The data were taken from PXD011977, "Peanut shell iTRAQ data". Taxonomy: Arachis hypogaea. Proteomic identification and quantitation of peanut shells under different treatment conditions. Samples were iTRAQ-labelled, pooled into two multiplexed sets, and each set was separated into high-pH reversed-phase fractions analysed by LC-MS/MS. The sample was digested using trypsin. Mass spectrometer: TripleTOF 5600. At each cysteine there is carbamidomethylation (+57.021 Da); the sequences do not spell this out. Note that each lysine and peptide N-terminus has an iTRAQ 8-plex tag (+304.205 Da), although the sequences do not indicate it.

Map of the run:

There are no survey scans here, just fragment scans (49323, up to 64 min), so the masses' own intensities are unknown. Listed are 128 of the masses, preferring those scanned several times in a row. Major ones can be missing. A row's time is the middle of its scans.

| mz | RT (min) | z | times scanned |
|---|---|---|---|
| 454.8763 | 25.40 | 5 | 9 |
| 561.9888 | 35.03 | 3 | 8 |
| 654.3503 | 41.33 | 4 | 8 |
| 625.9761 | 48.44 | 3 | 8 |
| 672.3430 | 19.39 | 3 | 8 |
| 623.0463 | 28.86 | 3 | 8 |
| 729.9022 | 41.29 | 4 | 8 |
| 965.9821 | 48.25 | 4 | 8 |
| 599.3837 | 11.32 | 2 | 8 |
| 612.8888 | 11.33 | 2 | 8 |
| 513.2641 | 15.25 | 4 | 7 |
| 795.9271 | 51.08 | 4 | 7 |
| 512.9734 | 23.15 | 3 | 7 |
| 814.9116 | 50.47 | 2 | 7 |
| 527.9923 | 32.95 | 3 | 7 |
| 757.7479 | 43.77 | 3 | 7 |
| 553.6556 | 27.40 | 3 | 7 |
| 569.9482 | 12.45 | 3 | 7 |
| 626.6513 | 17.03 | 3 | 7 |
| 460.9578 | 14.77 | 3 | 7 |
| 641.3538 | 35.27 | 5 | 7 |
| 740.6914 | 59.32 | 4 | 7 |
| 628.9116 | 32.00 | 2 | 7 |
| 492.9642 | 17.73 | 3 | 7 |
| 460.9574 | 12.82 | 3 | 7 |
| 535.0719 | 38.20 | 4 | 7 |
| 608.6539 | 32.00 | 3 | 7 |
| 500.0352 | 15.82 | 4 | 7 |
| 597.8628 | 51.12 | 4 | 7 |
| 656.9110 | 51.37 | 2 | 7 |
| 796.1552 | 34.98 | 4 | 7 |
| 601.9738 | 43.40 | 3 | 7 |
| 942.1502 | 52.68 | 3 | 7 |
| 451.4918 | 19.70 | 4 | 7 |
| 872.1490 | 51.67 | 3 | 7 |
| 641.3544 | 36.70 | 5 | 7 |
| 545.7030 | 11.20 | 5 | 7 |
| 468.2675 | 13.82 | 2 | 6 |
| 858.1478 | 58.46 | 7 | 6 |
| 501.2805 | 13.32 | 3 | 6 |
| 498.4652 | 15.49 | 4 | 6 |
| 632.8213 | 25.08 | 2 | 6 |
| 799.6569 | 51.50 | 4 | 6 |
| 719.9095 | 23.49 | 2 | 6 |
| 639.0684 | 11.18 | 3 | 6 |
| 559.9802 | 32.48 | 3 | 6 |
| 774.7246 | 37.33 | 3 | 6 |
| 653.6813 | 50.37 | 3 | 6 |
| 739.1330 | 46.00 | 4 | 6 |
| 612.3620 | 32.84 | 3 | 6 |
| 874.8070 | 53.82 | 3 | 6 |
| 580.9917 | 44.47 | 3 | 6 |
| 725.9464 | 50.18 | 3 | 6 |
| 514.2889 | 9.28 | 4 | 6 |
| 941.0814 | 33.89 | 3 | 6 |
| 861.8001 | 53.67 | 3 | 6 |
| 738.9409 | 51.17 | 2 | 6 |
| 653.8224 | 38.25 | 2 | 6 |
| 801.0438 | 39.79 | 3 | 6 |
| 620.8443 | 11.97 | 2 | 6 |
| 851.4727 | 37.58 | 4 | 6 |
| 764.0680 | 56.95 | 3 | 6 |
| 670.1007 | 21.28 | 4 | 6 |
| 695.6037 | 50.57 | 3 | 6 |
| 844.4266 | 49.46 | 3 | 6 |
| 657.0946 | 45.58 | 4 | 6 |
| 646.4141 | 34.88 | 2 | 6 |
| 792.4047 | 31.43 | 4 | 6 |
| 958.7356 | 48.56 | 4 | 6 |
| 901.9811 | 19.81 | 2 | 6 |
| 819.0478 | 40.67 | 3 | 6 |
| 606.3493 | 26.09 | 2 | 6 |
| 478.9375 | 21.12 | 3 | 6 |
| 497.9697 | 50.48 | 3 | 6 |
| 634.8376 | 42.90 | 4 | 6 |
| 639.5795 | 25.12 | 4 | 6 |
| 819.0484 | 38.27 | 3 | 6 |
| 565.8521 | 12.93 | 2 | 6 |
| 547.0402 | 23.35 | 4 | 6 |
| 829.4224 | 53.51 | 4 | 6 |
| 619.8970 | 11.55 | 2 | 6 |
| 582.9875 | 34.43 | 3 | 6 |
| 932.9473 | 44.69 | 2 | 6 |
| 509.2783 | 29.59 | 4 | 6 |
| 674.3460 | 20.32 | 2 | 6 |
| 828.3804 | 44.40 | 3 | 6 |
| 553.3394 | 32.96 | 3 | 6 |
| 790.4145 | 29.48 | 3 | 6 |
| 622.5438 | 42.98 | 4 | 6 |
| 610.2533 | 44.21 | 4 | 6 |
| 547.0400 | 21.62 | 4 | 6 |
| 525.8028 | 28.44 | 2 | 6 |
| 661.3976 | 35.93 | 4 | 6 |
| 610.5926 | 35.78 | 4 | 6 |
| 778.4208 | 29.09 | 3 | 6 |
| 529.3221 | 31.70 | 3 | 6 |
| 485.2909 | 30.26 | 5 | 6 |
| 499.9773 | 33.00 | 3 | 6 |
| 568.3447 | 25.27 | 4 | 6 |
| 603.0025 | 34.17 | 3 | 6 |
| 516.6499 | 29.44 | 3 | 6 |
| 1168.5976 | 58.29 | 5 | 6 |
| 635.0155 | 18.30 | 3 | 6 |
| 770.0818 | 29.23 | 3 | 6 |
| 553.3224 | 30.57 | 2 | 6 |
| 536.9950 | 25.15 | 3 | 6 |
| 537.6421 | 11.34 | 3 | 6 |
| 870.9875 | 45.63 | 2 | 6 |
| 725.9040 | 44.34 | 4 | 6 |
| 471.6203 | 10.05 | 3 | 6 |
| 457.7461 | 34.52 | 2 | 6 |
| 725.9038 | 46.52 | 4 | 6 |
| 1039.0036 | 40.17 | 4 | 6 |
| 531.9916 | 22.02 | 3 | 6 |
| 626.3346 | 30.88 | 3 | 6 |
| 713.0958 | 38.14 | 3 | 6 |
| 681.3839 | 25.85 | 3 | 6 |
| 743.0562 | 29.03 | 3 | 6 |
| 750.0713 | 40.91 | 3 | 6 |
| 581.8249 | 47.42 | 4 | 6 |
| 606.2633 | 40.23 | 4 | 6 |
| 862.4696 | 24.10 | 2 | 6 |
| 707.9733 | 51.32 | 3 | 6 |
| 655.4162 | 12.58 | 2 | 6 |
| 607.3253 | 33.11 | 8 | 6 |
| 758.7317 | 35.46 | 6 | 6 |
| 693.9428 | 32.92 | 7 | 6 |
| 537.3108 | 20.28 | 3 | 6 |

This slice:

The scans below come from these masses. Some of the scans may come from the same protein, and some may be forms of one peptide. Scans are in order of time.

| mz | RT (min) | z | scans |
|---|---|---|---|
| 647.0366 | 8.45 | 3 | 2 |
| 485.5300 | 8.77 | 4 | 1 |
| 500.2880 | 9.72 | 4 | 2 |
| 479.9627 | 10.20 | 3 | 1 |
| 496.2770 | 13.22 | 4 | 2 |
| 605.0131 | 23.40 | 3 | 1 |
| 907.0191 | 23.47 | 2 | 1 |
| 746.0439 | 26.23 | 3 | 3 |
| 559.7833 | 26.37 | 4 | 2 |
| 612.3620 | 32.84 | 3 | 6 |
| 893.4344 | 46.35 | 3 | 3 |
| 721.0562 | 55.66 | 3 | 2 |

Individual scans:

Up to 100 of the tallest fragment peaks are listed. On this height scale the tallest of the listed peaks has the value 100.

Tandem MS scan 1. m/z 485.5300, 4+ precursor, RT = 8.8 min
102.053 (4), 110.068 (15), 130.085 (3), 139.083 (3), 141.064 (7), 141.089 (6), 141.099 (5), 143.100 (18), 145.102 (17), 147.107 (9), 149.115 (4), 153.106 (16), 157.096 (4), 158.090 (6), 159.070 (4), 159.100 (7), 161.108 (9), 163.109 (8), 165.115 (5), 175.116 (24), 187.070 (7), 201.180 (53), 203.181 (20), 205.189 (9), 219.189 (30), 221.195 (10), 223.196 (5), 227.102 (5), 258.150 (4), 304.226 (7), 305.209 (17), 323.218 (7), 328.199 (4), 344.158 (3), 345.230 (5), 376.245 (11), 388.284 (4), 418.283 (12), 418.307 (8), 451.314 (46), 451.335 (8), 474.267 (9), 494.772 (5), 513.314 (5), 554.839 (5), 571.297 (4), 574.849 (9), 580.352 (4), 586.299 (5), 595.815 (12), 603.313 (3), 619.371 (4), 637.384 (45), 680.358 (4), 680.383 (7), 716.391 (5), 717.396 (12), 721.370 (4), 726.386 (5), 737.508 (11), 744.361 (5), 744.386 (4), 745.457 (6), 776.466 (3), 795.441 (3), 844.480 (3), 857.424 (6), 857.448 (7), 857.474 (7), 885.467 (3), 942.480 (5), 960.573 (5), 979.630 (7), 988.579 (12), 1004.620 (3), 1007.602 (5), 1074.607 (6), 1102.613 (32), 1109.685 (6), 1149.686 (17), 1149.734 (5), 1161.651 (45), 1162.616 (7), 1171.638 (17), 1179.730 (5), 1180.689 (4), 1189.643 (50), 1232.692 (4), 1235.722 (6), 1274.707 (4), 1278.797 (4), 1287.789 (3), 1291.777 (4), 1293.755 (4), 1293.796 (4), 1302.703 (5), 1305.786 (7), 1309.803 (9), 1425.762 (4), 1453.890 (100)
Interpretation: LSTRPENSLGEK [firm, 99%]
From: a variant or close relative of threonine--tRNA ligase (Ahy_A05g025339, A0A445D857)
Fragment matches:
- intact tag, 305.21
- y1, 451.31
- y2, 580.35
- y3-18, 619.37
- y3, 637.38
- b10^2, 680.38
- b4-17, 745.46
- a6, 960.57
- b6, 988.58
- b7, 1102.61
- a8, 1161.65
- b8-18, 1171.64
- b8, 1189.64

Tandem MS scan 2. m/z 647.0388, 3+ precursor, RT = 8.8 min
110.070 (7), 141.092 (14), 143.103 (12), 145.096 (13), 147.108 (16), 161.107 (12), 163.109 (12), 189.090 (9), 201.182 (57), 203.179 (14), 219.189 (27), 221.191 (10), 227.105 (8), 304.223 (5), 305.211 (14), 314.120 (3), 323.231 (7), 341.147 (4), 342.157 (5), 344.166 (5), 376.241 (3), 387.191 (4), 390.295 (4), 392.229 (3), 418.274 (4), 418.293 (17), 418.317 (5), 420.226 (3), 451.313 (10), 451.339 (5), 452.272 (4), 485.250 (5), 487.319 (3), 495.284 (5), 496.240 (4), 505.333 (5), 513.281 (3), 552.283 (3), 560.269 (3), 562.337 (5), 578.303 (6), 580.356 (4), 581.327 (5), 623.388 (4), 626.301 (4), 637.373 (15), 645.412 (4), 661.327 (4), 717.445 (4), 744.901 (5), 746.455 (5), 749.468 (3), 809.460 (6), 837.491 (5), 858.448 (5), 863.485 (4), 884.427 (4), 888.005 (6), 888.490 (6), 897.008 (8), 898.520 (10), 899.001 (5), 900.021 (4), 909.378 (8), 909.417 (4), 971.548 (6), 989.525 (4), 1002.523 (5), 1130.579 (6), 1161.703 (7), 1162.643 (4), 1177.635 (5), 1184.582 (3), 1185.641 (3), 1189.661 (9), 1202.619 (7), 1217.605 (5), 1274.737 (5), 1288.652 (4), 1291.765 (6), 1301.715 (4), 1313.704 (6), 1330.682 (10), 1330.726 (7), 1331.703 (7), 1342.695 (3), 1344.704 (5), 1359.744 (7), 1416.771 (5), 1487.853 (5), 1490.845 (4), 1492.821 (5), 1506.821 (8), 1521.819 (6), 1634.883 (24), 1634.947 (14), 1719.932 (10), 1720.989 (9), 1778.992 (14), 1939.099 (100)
Same neutral mass as scan 1, in a different charge state and at about the same time. Shared peaks include scan 1's b8, y1, y2 and y3.
Interpretation: LSTRPENSLGEK [good, 90%]
From: a variant or close relative of threonine--tRNA ligase (Ahy_A05g025339, A0A445D857)
Fragment matches:
- intact tag, 305.21
- a1, 390.30
- b1, 418.29
- y1, 451.31
- b2-18, 487.32
- b2, 505.33
- y2-18, 562.34
- y2, 580.36
- y3, 637.37
- b11^2, 744.90
- y5, 837.49
- b6-17, 971.55
- y8, 1177.64
- b8, 1189.66
- b10-17, 1342.70
- b10, 1359.74
- y10-18, 1416.77
- y11, 1521.82
- parent, 1939.10

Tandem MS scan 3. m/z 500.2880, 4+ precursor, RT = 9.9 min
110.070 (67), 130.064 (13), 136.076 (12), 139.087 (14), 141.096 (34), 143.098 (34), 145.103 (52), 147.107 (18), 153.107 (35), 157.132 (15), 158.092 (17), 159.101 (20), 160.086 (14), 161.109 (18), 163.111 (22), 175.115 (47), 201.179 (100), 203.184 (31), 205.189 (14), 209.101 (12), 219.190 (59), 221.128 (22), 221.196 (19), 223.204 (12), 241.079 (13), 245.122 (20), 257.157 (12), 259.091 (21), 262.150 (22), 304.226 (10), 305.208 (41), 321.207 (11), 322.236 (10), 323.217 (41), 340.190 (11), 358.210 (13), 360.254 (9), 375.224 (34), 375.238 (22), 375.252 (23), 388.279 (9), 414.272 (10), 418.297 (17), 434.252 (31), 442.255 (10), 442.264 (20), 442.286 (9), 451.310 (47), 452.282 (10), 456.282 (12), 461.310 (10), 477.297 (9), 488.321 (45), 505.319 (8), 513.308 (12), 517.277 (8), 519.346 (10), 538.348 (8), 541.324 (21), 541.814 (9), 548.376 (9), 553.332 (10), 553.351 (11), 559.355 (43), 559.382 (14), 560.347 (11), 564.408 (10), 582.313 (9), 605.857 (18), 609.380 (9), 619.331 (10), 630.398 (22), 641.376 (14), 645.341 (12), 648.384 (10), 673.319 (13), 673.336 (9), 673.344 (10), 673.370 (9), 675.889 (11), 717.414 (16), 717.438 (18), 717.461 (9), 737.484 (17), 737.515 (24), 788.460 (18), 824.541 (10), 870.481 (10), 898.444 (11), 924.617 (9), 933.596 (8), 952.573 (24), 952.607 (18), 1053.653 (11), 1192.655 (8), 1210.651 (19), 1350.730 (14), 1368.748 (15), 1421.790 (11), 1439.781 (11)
Interpretation: KSQEEASAAILSR [firm, 99%]
From: UspA domain-containing protein (Ahy_A02g005847, A0A445E8H8)
Fragment matches:
- y1-17, 158.09
- y2-17, 245.12
- y2, 262.15
- y3-17, 358.21
- y3, 375.24
- y4, 488.32
- b4^2, 541.32
- y5, 559.36
- b5^2, 605.86
- y6, 630.40
- b6^2, 641.38
- b7-18^2, 675.89
- y7, 717.41
- b1, 737.52
- y8, 788.46
- b2, 824.54
- a3, 924.62
- b3, 952.61
- b5-18, 1192.66
- b7-18, 1350.73
- b7, 1368.75
- b8-18, 1421.79
- b8, 1439.78

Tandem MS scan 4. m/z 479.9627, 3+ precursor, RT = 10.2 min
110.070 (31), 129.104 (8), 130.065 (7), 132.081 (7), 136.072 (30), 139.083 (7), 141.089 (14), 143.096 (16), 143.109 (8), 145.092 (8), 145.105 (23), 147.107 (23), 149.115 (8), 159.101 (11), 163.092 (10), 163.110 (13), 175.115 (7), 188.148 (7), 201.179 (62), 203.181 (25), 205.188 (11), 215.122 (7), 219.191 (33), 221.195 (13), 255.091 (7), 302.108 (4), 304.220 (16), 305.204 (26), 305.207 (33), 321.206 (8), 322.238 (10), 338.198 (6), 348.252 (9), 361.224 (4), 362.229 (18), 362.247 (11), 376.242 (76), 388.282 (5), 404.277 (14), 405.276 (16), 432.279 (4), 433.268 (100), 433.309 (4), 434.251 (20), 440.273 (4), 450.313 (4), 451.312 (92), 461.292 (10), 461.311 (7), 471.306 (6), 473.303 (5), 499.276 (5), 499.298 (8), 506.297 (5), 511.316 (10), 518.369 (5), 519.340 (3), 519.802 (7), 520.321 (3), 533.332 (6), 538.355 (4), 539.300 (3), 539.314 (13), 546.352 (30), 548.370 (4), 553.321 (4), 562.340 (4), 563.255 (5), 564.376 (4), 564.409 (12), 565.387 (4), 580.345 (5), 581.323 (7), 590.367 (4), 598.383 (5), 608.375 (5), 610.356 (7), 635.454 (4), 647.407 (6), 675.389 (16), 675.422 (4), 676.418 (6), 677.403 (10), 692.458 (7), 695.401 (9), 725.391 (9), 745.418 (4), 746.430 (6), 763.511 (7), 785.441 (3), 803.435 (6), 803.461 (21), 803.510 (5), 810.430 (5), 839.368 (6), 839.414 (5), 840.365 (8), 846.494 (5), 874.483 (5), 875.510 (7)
Interpretation: QIEAGALK [firm, 99%]
From: threonine--tRNA ligase (Ahy_A05g025339, A0A445D857)
Fragment matches:
- a1, 405.28
- b1, 433.27
- y1, 451.31
- a2, 518.37
- b2, 546.35
- y2, 564.41
- a3, 647.41
- b3, 675.39
- y4-17, 675.42
- y4, 692.46
- b4, 746.43
- y5, 763.51
- b5-18, 785.44
- b5, 803.46
- a6, 846.49
- b6, 874.48
- y6-17, 875.51

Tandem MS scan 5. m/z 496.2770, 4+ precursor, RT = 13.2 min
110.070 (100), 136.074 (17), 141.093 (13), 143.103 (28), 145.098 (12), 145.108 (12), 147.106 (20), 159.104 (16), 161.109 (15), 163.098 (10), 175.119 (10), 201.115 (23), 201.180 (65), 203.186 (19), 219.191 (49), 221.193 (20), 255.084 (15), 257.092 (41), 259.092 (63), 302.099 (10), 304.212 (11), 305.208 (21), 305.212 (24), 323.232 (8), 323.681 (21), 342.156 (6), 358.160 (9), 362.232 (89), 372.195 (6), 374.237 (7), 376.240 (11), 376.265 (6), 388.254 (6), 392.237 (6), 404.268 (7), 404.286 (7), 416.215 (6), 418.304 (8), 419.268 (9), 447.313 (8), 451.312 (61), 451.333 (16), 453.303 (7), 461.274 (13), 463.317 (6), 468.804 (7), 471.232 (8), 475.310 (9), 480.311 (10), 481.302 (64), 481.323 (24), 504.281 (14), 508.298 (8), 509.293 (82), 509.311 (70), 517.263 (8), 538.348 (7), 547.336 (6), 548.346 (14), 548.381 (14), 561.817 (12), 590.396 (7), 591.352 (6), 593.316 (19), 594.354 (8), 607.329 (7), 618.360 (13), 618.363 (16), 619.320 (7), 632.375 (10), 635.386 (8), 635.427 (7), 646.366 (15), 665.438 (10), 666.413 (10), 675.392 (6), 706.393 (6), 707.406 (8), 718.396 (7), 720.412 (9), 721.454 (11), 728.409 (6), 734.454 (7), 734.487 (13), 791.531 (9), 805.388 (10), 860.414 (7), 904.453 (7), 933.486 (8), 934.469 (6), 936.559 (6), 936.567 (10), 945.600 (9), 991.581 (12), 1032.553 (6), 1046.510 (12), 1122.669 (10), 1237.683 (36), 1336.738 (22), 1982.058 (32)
Interpretation: GFHVDADLTDRK [firm, 99%]
From: threonine--tRNA ligase (Ahy_A05g025339, A0A445D857)
Fragment matches:
- imm. H, 110.07
- internal DAD, 302.10
- y2^2, 304.21
- intact tag, 305.21
- b3^2, 323.68
- b1, 362.23
- y1, 451.31
- a2, 481.30
- b2, 509.31
- y7^2, 561.82
- y2-17, 590.40
- a3, 618.36
- b3, 646.37
- y10-18^2, 728.41
- y5, 936.57
- b7, 1046.51
- y8, 1237.68
- y9, 1336.74

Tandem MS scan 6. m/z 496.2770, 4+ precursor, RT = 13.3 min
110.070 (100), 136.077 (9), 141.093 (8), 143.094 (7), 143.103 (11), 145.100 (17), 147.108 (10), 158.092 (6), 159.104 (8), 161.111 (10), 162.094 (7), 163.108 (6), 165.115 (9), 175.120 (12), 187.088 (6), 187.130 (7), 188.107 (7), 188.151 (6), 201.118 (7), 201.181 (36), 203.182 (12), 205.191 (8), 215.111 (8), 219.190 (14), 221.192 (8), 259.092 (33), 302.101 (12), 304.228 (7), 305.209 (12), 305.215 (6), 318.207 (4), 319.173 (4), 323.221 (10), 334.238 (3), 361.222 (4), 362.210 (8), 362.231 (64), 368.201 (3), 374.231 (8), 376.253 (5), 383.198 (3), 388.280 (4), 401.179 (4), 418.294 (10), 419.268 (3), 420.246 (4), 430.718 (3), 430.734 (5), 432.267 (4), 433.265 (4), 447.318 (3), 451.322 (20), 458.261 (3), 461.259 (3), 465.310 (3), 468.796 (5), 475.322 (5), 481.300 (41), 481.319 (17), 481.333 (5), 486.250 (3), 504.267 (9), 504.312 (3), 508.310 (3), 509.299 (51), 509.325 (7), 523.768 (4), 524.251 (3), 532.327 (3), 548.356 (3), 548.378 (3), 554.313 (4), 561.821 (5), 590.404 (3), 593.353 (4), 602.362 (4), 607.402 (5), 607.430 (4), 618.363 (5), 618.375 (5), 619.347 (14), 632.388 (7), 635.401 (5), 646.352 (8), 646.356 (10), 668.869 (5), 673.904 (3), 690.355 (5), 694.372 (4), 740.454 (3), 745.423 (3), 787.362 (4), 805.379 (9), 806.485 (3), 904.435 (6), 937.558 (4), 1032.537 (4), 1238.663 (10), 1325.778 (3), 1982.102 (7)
The same precursor as scan 5 and at about the same time. The peaks in common include scan 5's b1, b2, b3, y1 and y7^2.
Interpretation: GFHVDADLTDRK [firm, 99%]
From: threonine--tRNA ligase (Ahy_A05g025339, A0A445D857)
Fragment matches:
- imm. H, 110.07
- intact tag, 305.22
- a1, 334.24
- b1, 362.23
- b5^2, 430.73
- y1, 451.32
- y5^2, 468.80
- a2, 481.30
- b2, 509.30
- b7^2, 523.77
- y7^2, 561.82
- y2-17, 590.40
- y2, 607.43
- a3, 618.36
- y8^2, 619.35
- b3, 646.36
- y9^2, 668.87
- b4, 745.42
- parent, 1982.10

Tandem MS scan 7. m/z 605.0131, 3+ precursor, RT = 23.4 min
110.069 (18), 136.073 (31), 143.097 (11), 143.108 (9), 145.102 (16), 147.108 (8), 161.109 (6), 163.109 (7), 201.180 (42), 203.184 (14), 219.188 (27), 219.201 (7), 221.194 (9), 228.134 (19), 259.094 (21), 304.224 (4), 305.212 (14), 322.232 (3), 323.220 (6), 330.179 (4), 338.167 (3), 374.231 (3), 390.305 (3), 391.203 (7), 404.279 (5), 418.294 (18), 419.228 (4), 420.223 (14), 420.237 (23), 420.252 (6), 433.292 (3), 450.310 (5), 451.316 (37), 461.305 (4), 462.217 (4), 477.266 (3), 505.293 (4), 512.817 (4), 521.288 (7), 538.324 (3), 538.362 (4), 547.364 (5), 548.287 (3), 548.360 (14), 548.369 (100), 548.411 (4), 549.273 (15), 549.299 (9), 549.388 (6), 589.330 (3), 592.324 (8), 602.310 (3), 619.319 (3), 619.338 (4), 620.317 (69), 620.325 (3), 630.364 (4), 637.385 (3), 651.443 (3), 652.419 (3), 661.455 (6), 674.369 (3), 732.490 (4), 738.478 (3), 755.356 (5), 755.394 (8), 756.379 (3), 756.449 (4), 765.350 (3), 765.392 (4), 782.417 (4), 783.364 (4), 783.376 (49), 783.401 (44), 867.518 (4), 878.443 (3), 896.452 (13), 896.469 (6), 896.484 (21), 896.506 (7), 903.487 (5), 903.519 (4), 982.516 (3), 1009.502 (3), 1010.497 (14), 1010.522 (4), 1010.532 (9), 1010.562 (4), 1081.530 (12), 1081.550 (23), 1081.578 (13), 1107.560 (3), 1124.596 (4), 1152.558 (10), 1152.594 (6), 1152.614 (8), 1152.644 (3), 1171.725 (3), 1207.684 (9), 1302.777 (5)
Interpretation: DEAYLNAAIPK [firm, 99%]
From: a variant or close relative of threonine--tRNA ligase (Ahy_A05g025339, A0A445D857)
Fragment matches:
- imm. Y, 136.07
- intact tag, 305.21
- b1, 420.24
- y1, 451.32
- a2, 521.29
- y2, 548.37
- b2, 549.27
- a3, 592.32
- b3-18, 602.31
- b3, 620.32
- y3, 661.46
- y4, 732.49
- b4, 783.38
- b5-18, 878.44
- b5, 896.47
- a6, 982.52
- b6, 1010.50
- b7, 1081.55
- b8, 1152.59

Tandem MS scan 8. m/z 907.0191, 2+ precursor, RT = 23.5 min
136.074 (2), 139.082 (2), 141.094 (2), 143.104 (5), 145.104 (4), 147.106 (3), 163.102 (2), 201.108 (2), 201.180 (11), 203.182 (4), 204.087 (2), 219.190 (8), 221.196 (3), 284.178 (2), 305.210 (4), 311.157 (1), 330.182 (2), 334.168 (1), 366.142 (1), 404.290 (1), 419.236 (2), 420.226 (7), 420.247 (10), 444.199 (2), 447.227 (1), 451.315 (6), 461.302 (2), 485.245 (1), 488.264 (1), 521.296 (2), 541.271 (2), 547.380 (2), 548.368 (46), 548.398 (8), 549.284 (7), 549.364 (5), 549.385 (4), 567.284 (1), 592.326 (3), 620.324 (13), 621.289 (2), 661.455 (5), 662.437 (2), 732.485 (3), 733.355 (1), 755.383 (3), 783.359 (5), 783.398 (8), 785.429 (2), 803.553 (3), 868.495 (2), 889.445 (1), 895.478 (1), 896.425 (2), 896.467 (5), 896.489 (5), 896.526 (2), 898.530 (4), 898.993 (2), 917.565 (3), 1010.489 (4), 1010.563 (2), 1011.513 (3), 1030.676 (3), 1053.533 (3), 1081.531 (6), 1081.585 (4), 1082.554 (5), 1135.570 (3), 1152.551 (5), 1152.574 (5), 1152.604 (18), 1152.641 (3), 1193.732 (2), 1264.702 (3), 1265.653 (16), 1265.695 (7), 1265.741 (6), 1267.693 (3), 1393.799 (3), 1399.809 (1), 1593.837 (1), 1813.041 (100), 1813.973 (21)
The same neutral mass as scan 7, at another charge and at about the same time. The peaks in common include scan 7's b3, b5, b7, b8, y1, y2, y3 and y4.
Interpretation: DEAYLNAAIPK [firm, 99%]
From: a variant or close relative of threonine--tRNA ligase (Ahy_A05g025339, A0A445D857)
Fragment matches:
- imm. Y, 136.07
- intact tag, 305.21
- b1, 420.25
- y1, 451.32
- a2, 521.30
- y2, 548.37
- b2, 549.28
- a3, 592.33
- b3, 620.32
- y3, 661.46
- y4, 732.49
- b5, 896.47
- y6, 917.57
- y7, 1030.68
- b7, 1081.53
- b8-17, 1135.57
- b8, 1152.57
- y8, 1193.73
- b9, 1265.65
- y10, 1393.80
- parent, 1813.04

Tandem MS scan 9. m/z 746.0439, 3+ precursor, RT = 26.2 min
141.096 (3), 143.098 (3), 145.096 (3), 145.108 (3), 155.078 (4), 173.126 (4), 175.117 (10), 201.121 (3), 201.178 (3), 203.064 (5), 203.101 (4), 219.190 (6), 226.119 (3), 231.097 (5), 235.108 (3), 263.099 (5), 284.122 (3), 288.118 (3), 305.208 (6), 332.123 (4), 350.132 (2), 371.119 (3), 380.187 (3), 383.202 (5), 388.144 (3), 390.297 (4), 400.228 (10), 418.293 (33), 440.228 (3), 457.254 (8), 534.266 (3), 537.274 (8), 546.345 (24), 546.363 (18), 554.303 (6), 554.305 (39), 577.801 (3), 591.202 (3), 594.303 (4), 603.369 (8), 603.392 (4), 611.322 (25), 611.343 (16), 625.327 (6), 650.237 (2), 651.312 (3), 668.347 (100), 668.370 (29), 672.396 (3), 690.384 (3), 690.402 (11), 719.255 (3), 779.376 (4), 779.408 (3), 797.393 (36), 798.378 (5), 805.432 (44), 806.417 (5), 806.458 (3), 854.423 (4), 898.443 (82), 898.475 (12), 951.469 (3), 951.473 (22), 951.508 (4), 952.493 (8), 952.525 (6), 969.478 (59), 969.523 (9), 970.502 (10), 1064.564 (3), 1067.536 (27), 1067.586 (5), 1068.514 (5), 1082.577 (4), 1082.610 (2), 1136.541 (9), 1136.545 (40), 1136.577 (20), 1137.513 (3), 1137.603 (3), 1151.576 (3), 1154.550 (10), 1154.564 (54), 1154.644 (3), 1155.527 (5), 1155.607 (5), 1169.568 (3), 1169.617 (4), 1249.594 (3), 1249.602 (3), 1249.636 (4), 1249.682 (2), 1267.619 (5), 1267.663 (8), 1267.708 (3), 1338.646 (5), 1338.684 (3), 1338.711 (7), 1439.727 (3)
Interpretation: LQGSDFDSLATEGGPGPQR [firm, 99%]
From: RRM domain-containing protein (Ahy_A05g024753, A0A445D6I7)
Fragment matches:
- y1, 175.12
- internal SD, 203.06
- internal TE-28, 203.10
- internal PQ, 226.12
- internal TE, 231.10
- internal TEG, 288.12
- internal SDF-18, 332.12
- internal SDF, 350.13
- y3-17, 383.20
- internal QGSD, 388.14
- a1, 390.30
- y3, 400.23
- b1, 418.29
- y4-17, 440.23
- y4, 457.25
- y5-17, 537.27
- b2, 546.36
- y5, 554.31
- y6-17, 594.30
- b3, 603.37
- y6, 611.32
- y7-17, 651.31
- y7, 668.35
- b4-18, 672.40
- b4, 690.40
- y8-18, 779.38
- y8, 797.39
- b5, 805.43
- y9, 898.44
- y10-18, 951.47
- b6, 952.49
- y10, 969.48
- y11-18, 1064.56
- b7, 1067.54
- y11, 1082.58
- b8-18, 1136.55
- y12-18, 1151.58
- b8, 1154.56
- b9-18, 1249.64
- b9, 1267.66
- b10, 1338.68
- b11, 1439.73

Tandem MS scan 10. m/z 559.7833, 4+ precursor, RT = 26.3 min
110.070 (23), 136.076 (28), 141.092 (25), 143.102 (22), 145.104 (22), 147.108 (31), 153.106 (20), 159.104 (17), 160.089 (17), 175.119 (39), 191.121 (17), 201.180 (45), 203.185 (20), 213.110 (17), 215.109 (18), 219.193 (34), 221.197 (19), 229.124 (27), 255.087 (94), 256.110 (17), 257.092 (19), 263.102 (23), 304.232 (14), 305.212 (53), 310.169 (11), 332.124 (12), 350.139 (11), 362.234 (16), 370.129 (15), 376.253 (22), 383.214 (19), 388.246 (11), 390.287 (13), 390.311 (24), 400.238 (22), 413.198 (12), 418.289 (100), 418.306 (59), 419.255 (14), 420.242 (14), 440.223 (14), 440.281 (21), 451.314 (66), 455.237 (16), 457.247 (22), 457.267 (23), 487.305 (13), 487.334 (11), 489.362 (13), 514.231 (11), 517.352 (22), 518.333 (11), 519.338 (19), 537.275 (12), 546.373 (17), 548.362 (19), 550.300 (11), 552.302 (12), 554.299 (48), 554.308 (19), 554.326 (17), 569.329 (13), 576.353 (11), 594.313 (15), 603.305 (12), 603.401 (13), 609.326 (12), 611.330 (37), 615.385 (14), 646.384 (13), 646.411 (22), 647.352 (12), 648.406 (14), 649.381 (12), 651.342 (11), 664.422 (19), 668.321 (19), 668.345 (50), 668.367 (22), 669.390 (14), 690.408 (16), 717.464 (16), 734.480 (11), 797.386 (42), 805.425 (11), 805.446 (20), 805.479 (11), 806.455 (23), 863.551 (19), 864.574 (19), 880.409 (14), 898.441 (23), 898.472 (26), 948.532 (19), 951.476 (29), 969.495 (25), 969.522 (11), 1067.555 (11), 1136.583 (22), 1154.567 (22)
The same neutral mass as scan 9, in a different charge state and at about the same time. Shared peaks include that scan's y1, y3, y4, y5, y6, y7, y8 and y9.
Interpretation: LQGSDFDSLATEGGPGPQR [firm, 99%]
From: RRM domain-containing protein (Ahy_A05g024753, A0A445D6I7)
Fragment matches:
- y1, 175.12
- intact tag, 305.21
- y3, 400.24
- b1, 418.29
- y4-17, 440.22
- y4, 457.25
- y5-17, 537.28
- y5, 554.31
- y6, 611.33
- y7, 668.35
- b4, 690.41
- y8, 797.39
- b5, 805.45
- y9, 898.44
- y10-18, 951.48
- b8, 1154.57

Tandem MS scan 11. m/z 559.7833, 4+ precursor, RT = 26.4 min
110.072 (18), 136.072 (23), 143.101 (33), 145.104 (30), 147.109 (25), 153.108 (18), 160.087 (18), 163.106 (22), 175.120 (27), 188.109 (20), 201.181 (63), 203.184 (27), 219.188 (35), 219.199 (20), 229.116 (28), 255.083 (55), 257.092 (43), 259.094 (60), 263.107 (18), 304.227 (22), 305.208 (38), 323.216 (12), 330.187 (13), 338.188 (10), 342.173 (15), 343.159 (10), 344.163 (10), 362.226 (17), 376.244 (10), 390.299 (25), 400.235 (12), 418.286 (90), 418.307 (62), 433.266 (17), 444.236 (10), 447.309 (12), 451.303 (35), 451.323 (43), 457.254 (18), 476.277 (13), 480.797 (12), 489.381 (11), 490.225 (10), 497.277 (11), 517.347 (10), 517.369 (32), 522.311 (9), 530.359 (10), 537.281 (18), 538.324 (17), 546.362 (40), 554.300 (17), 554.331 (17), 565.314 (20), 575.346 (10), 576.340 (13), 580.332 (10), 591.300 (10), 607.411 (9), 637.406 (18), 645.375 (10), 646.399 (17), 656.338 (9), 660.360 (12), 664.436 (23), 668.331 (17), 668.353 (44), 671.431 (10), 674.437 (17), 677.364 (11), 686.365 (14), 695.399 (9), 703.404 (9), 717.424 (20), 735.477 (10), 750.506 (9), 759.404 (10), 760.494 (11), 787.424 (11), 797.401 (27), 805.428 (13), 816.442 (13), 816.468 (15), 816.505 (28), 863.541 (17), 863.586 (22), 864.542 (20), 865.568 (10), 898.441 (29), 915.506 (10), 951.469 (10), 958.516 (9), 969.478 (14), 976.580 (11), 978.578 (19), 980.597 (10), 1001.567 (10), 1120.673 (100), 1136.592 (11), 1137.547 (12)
Same precursor as scan 10 and at about the same time. The peaks in common include that scan's b5, y1, y3, y4, y5, y7, y8 and y9.
Interpretation: LQGSDFDSLATEGGPGPQR [firm, 99%]
From: RRM domain-containing protein (Ahy_A05g024753, A0A445D6I7)
Fragment matches:
- y1, 175.12
- a1, 390.30
- y3, 400.24
- b1, 418.31
- y4, 457.25
- y5-17, 537.28
- b2, 546.36
- y5, 554.30
- y7, 668.35
- b5-18, 787.42
- y8, 797.40
- b5, 805.43
- y9, 898.44
- y10-18, 951.47
- y10, 969.48
- b8-17, 1137.55

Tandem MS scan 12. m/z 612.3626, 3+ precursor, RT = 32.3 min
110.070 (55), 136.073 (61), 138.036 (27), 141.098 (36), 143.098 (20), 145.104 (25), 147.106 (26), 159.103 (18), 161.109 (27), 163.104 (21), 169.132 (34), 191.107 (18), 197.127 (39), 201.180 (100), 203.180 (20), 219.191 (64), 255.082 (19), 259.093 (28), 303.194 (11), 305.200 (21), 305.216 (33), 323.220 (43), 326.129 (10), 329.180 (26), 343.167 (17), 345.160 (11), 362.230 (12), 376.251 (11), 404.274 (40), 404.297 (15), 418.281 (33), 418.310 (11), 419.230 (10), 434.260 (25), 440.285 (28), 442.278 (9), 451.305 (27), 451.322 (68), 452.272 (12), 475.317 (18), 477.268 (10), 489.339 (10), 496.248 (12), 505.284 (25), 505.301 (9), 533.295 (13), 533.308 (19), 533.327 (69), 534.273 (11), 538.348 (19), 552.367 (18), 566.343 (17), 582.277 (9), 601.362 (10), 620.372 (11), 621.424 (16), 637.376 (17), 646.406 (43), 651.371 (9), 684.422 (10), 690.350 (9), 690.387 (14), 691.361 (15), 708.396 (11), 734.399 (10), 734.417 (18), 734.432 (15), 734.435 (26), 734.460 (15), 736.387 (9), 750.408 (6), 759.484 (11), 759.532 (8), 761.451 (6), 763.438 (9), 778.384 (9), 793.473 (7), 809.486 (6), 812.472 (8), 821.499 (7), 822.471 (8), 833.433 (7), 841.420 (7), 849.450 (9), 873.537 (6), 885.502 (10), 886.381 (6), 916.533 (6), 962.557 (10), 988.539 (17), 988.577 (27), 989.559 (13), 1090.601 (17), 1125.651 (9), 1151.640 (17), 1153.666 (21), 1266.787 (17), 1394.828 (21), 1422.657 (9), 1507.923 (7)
Interpretation: VEIINDLPADK [firm, 99%]
From: threonine--tRNA ligase (Ahy_A05g025339, A0A445D857)
Fragment matches:
- b1, 404.27
- y1, 451.32
- b2, 533.33
- y2, 566.34
- y3, 637.38
- b3, 646.41
- y4, 734.44
- b4, 759.48
- b5, 873.54
- y6, 962.56
- b6, 988.58

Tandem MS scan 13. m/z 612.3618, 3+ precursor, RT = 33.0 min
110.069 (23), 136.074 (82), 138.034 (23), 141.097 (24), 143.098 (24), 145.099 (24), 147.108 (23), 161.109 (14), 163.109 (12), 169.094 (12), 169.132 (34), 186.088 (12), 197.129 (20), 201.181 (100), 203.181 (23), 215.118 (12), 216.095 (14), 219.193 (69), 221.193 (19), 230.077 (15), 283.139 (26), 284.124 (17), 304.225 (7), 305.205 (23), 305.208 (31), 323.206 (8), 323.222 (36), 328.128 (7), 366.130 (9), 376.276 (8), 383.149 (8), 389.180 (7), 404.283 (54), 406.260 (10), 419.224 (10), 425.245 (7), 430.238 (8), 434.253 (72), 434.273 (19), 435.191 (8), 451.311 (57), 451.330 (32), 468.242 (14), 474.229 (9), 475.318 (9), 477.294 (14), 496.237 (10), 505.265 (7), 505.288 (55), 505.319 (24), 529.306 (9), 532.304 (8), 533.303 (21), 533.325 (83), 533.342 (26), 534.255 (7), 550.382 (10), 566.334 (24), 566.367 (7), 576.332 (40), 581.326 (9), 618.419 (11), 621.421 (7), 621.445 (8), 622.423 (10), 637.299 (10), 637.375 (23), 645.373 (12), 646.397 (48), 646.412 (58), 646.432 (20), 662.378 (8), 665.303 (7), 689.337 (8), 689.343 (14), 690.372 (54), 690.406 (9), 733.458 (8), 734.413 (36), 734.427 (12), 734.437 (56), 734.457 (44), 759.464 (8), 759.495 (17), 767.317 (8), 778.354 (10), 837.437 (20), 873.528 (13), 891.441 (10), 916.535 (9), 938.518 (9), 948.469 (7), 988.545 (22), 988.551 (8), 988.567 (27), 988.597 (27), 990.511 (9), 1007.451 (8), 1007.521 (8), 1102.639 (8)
The same precursor as scan 12. The peaks in common include that scan's b2, b3, b4, b5, b6, y1, y3 and y4.
Interpretation: VEIINDLPADK [firm, 99%]
From: threonine--tRNA ligase (Ahy_A05g025339, A0A445D857)
Fragment matches:
- internal PAD, 284.12
- b1, 404.28
- y1, 451.31
- b2, 533.33
- a3, 618.42
- y3, 637.38
- b3, 646.41
- y4, 734.44
- b4, 759.50
- b5, 873.53
- b6, 988.57

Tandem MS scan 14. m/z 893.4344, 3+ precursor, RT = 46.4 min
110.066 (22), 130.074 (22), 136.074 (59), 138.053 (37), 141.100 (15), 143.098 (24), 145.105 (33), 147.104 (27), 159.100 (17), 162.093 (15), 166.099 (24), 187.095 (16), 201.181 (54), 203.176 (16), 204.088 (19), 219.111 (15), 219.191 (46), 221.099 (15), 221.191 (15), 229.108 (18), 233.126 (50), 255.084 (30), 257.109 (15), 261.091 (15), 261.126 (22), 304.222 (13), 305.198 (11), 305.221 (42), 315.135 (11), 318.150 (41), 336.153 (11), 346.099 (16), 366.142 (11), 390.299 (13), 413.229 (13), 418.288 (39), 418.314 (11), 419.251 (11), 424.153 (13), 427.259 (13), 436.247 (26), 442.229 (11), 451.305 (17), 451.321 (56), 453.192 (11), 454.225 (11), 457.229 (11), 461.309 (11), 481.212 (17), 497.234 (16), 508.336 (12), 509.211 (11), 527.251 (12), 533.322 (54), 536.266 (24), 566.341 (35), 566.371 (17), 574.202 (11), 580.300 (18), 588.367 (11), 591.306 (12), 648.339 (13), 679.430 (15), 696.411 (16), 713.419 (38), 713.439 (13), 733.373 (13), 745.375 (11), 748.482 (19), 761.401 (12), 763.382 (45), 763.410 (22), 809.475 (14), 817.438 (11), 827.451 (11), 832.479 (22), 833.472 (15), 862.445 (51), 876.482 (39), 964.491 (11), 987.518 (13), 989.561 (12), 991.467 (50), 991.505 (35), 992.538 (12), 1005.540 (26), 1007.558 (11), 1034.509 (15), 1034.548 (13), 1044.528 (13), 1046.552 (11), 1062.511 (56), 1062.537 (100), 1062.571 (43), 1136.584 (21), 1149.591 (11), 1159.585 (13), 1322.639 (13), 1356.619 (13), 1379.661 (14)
Interpretation: no confident match

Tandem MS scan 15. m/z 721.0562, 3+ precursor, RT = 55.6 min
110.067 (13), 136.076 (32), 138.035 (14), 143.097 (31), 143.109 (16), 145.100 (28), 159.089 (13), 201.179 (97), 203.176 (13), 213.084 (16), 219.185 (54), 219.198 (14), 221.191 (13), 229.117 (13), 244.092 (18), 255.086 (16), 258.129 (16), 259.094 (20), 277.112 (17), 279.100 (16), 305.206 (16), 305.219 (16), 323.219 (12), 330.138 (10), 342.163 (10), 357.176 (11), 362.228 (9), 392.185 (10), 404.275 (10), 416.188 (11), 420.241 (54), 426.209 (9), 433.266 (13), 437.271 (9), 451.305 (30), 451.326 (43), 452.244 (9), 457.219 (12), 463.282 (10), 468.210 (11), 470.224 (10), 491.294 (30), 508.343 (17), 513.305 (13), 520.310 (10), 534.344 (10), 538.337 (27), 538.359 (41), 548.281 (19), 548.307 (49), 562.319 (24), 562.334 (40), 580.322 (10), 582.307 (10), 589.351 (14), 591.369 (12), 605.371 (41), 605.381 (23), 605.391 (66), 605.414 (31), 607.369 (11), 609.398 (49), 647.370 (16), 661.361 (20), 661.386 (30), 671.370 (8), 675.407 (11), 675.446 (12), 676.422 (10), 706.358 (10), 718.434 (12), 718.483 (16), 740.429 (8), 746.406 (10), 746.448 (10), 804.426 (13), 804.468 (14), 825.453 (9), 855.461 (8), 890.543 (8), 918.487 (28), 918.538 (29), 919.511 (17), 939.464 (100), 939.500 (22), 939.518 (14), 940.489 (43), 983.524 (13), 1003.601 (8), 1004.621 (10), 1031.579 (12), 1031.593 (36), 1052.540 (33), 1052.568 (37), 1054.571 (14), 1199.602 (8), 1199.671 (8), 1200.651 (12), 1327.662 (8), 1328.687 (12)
Interpretation: WALENLFENMASK [firm, 99%]
From: UspA domain-containing protein (Ahy_A02g005847, A0A445E8H8)
Fragment matches:
- y3^2, 305.21
- y1, 451.33
- b1, 491.29
- a2, 534.34
- y2, 538.36
- b2, 562.33
- y3-18, 591.37
- y3, 609.40
- b3, 675.41
- y4, 740.43
- b4, 804.47
- b5, 918.49
- y6, 983.52
- a6, 1003.60
- b6, 1031.58

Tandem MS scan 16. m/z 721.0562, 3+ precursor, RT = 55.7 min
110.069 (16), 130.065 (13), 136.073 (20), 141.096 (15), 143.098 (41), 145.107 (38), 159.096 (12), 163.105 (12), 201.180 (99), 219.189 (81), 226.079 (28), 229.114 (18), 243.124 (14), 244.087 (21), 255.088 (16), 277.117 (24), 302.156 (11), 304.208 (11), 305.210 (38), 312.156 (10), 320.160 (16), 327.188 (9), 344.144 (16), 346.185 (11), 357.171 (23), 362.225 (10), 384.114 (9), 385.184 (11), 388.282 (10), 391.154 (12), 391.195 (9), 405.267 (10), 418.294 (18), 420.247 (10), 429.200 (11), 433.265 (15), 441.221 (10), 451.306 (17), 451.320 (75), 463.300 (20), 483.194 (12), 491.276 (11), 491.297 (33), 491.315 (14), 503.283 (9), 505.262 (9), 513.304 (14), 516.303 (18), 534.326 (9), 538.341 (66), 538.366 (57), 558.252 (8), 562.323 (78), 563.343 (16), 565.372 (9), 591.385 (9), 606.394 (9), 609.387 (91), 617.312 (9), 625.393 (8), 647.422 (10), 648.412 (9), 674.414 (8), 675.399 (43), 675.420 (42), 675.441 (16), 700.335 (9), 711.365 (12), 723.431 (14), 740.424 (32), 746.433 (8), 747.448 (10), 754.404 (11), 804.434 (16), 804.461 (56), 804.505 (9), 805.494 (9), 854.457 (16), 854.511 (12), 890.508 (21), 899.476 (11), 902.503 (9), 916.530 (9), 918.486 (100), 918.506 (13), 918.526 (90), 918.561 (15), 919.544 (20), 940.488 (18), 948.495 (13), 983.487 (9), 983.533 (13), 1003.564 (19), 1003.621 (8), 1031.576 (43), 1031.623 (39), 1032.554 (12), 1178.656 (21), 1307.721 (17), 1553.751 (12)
Same precursor as scan 15 and at about the same time. Shared peaks include scan 15's b3, b4, b5, b6, y1, y3, y4 and y6.
Interpretation: WALENLFENMASK [firm, 99%]
From: UspA domain-containing protein (Ahy_A02g005847, A0A445E8H8)
Fragment matches:
- y1, 451.32
- a1, 463.30
- b1, 491.30
- a2, 534.33
- y2, 538.34
- b2, 562.32
- y3-18, 591.39
- y3, 609.39
- a3, 647.42
- b3, 675.42
- y4, 740.42
- b4, 804.46
- y5, 854.46
- a5, 890.51
- b5, 918.51
- y6, 983.53
- b6, 1031.58
- b7, 1178.66

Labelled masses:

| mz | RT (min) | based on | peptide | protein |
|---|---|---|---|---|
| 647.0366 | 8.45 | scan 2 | LSTRPENSLGEK | a variant or close relative of threonine--tRNA ligase (A0A445D857) |
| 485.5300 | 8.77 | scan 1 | LSTRPENSLGEK | a variant or close relative of threonine--tRNA ligase (A0A445D857) |
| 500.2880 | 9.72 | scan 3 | KSQEEASAAILSR | UspA domain-containing protein (A0A445E8H8) |
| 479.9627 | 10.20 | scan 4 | QIEAGALK | threonine--tRNA ligase (A0A445D857) |
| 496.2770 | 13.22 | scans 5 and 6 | GFHVDADLTDRK | threonine--tRNA ligase (A0A445D857) |
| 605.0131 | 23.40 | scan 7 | DEAYLNAAIPK | a variant or close relative of threonine--tRNA ligase (A0A445D857) |
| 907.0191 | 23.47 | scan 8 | DEAYLNAAIPK | a variant or close relative of threonine--tRNA ligase (A0A445D857) |
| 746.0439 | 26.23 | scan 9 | LQGSDFDSLATEGGPGPQR | RRM domain-containing protein (A0A445D6I7) |
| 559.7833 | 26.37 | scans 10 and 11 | LQGSDFDSLATEGGPGPQR | RRM domain-containing protein (A0A445D6I7) |
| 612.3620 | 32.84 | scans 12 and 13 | VEIINDLPADK | threonine--tRNA ligase (A0A445D857) |
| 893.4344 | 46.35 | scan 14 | unknown | - |
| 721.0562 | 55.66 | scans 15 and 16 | WALENLFENMASK | UspA domain-containing protein (A0A445E8H8) |

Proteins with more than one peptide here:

- Scans 1, 2, 4, 5, 6, 7, 8, 12 and 13: 5 peptides of threonine--tRNA ligase (Ahy_A05g025339, A0A445D857) or of its close relatives.
- Scans 3, 15 and 16: 2 peptides of UspA domain-containing protein (Ahy_A02g005847, A0A445E8H8). These scans cover residues 47-59 and 107-119 of its 207 residues.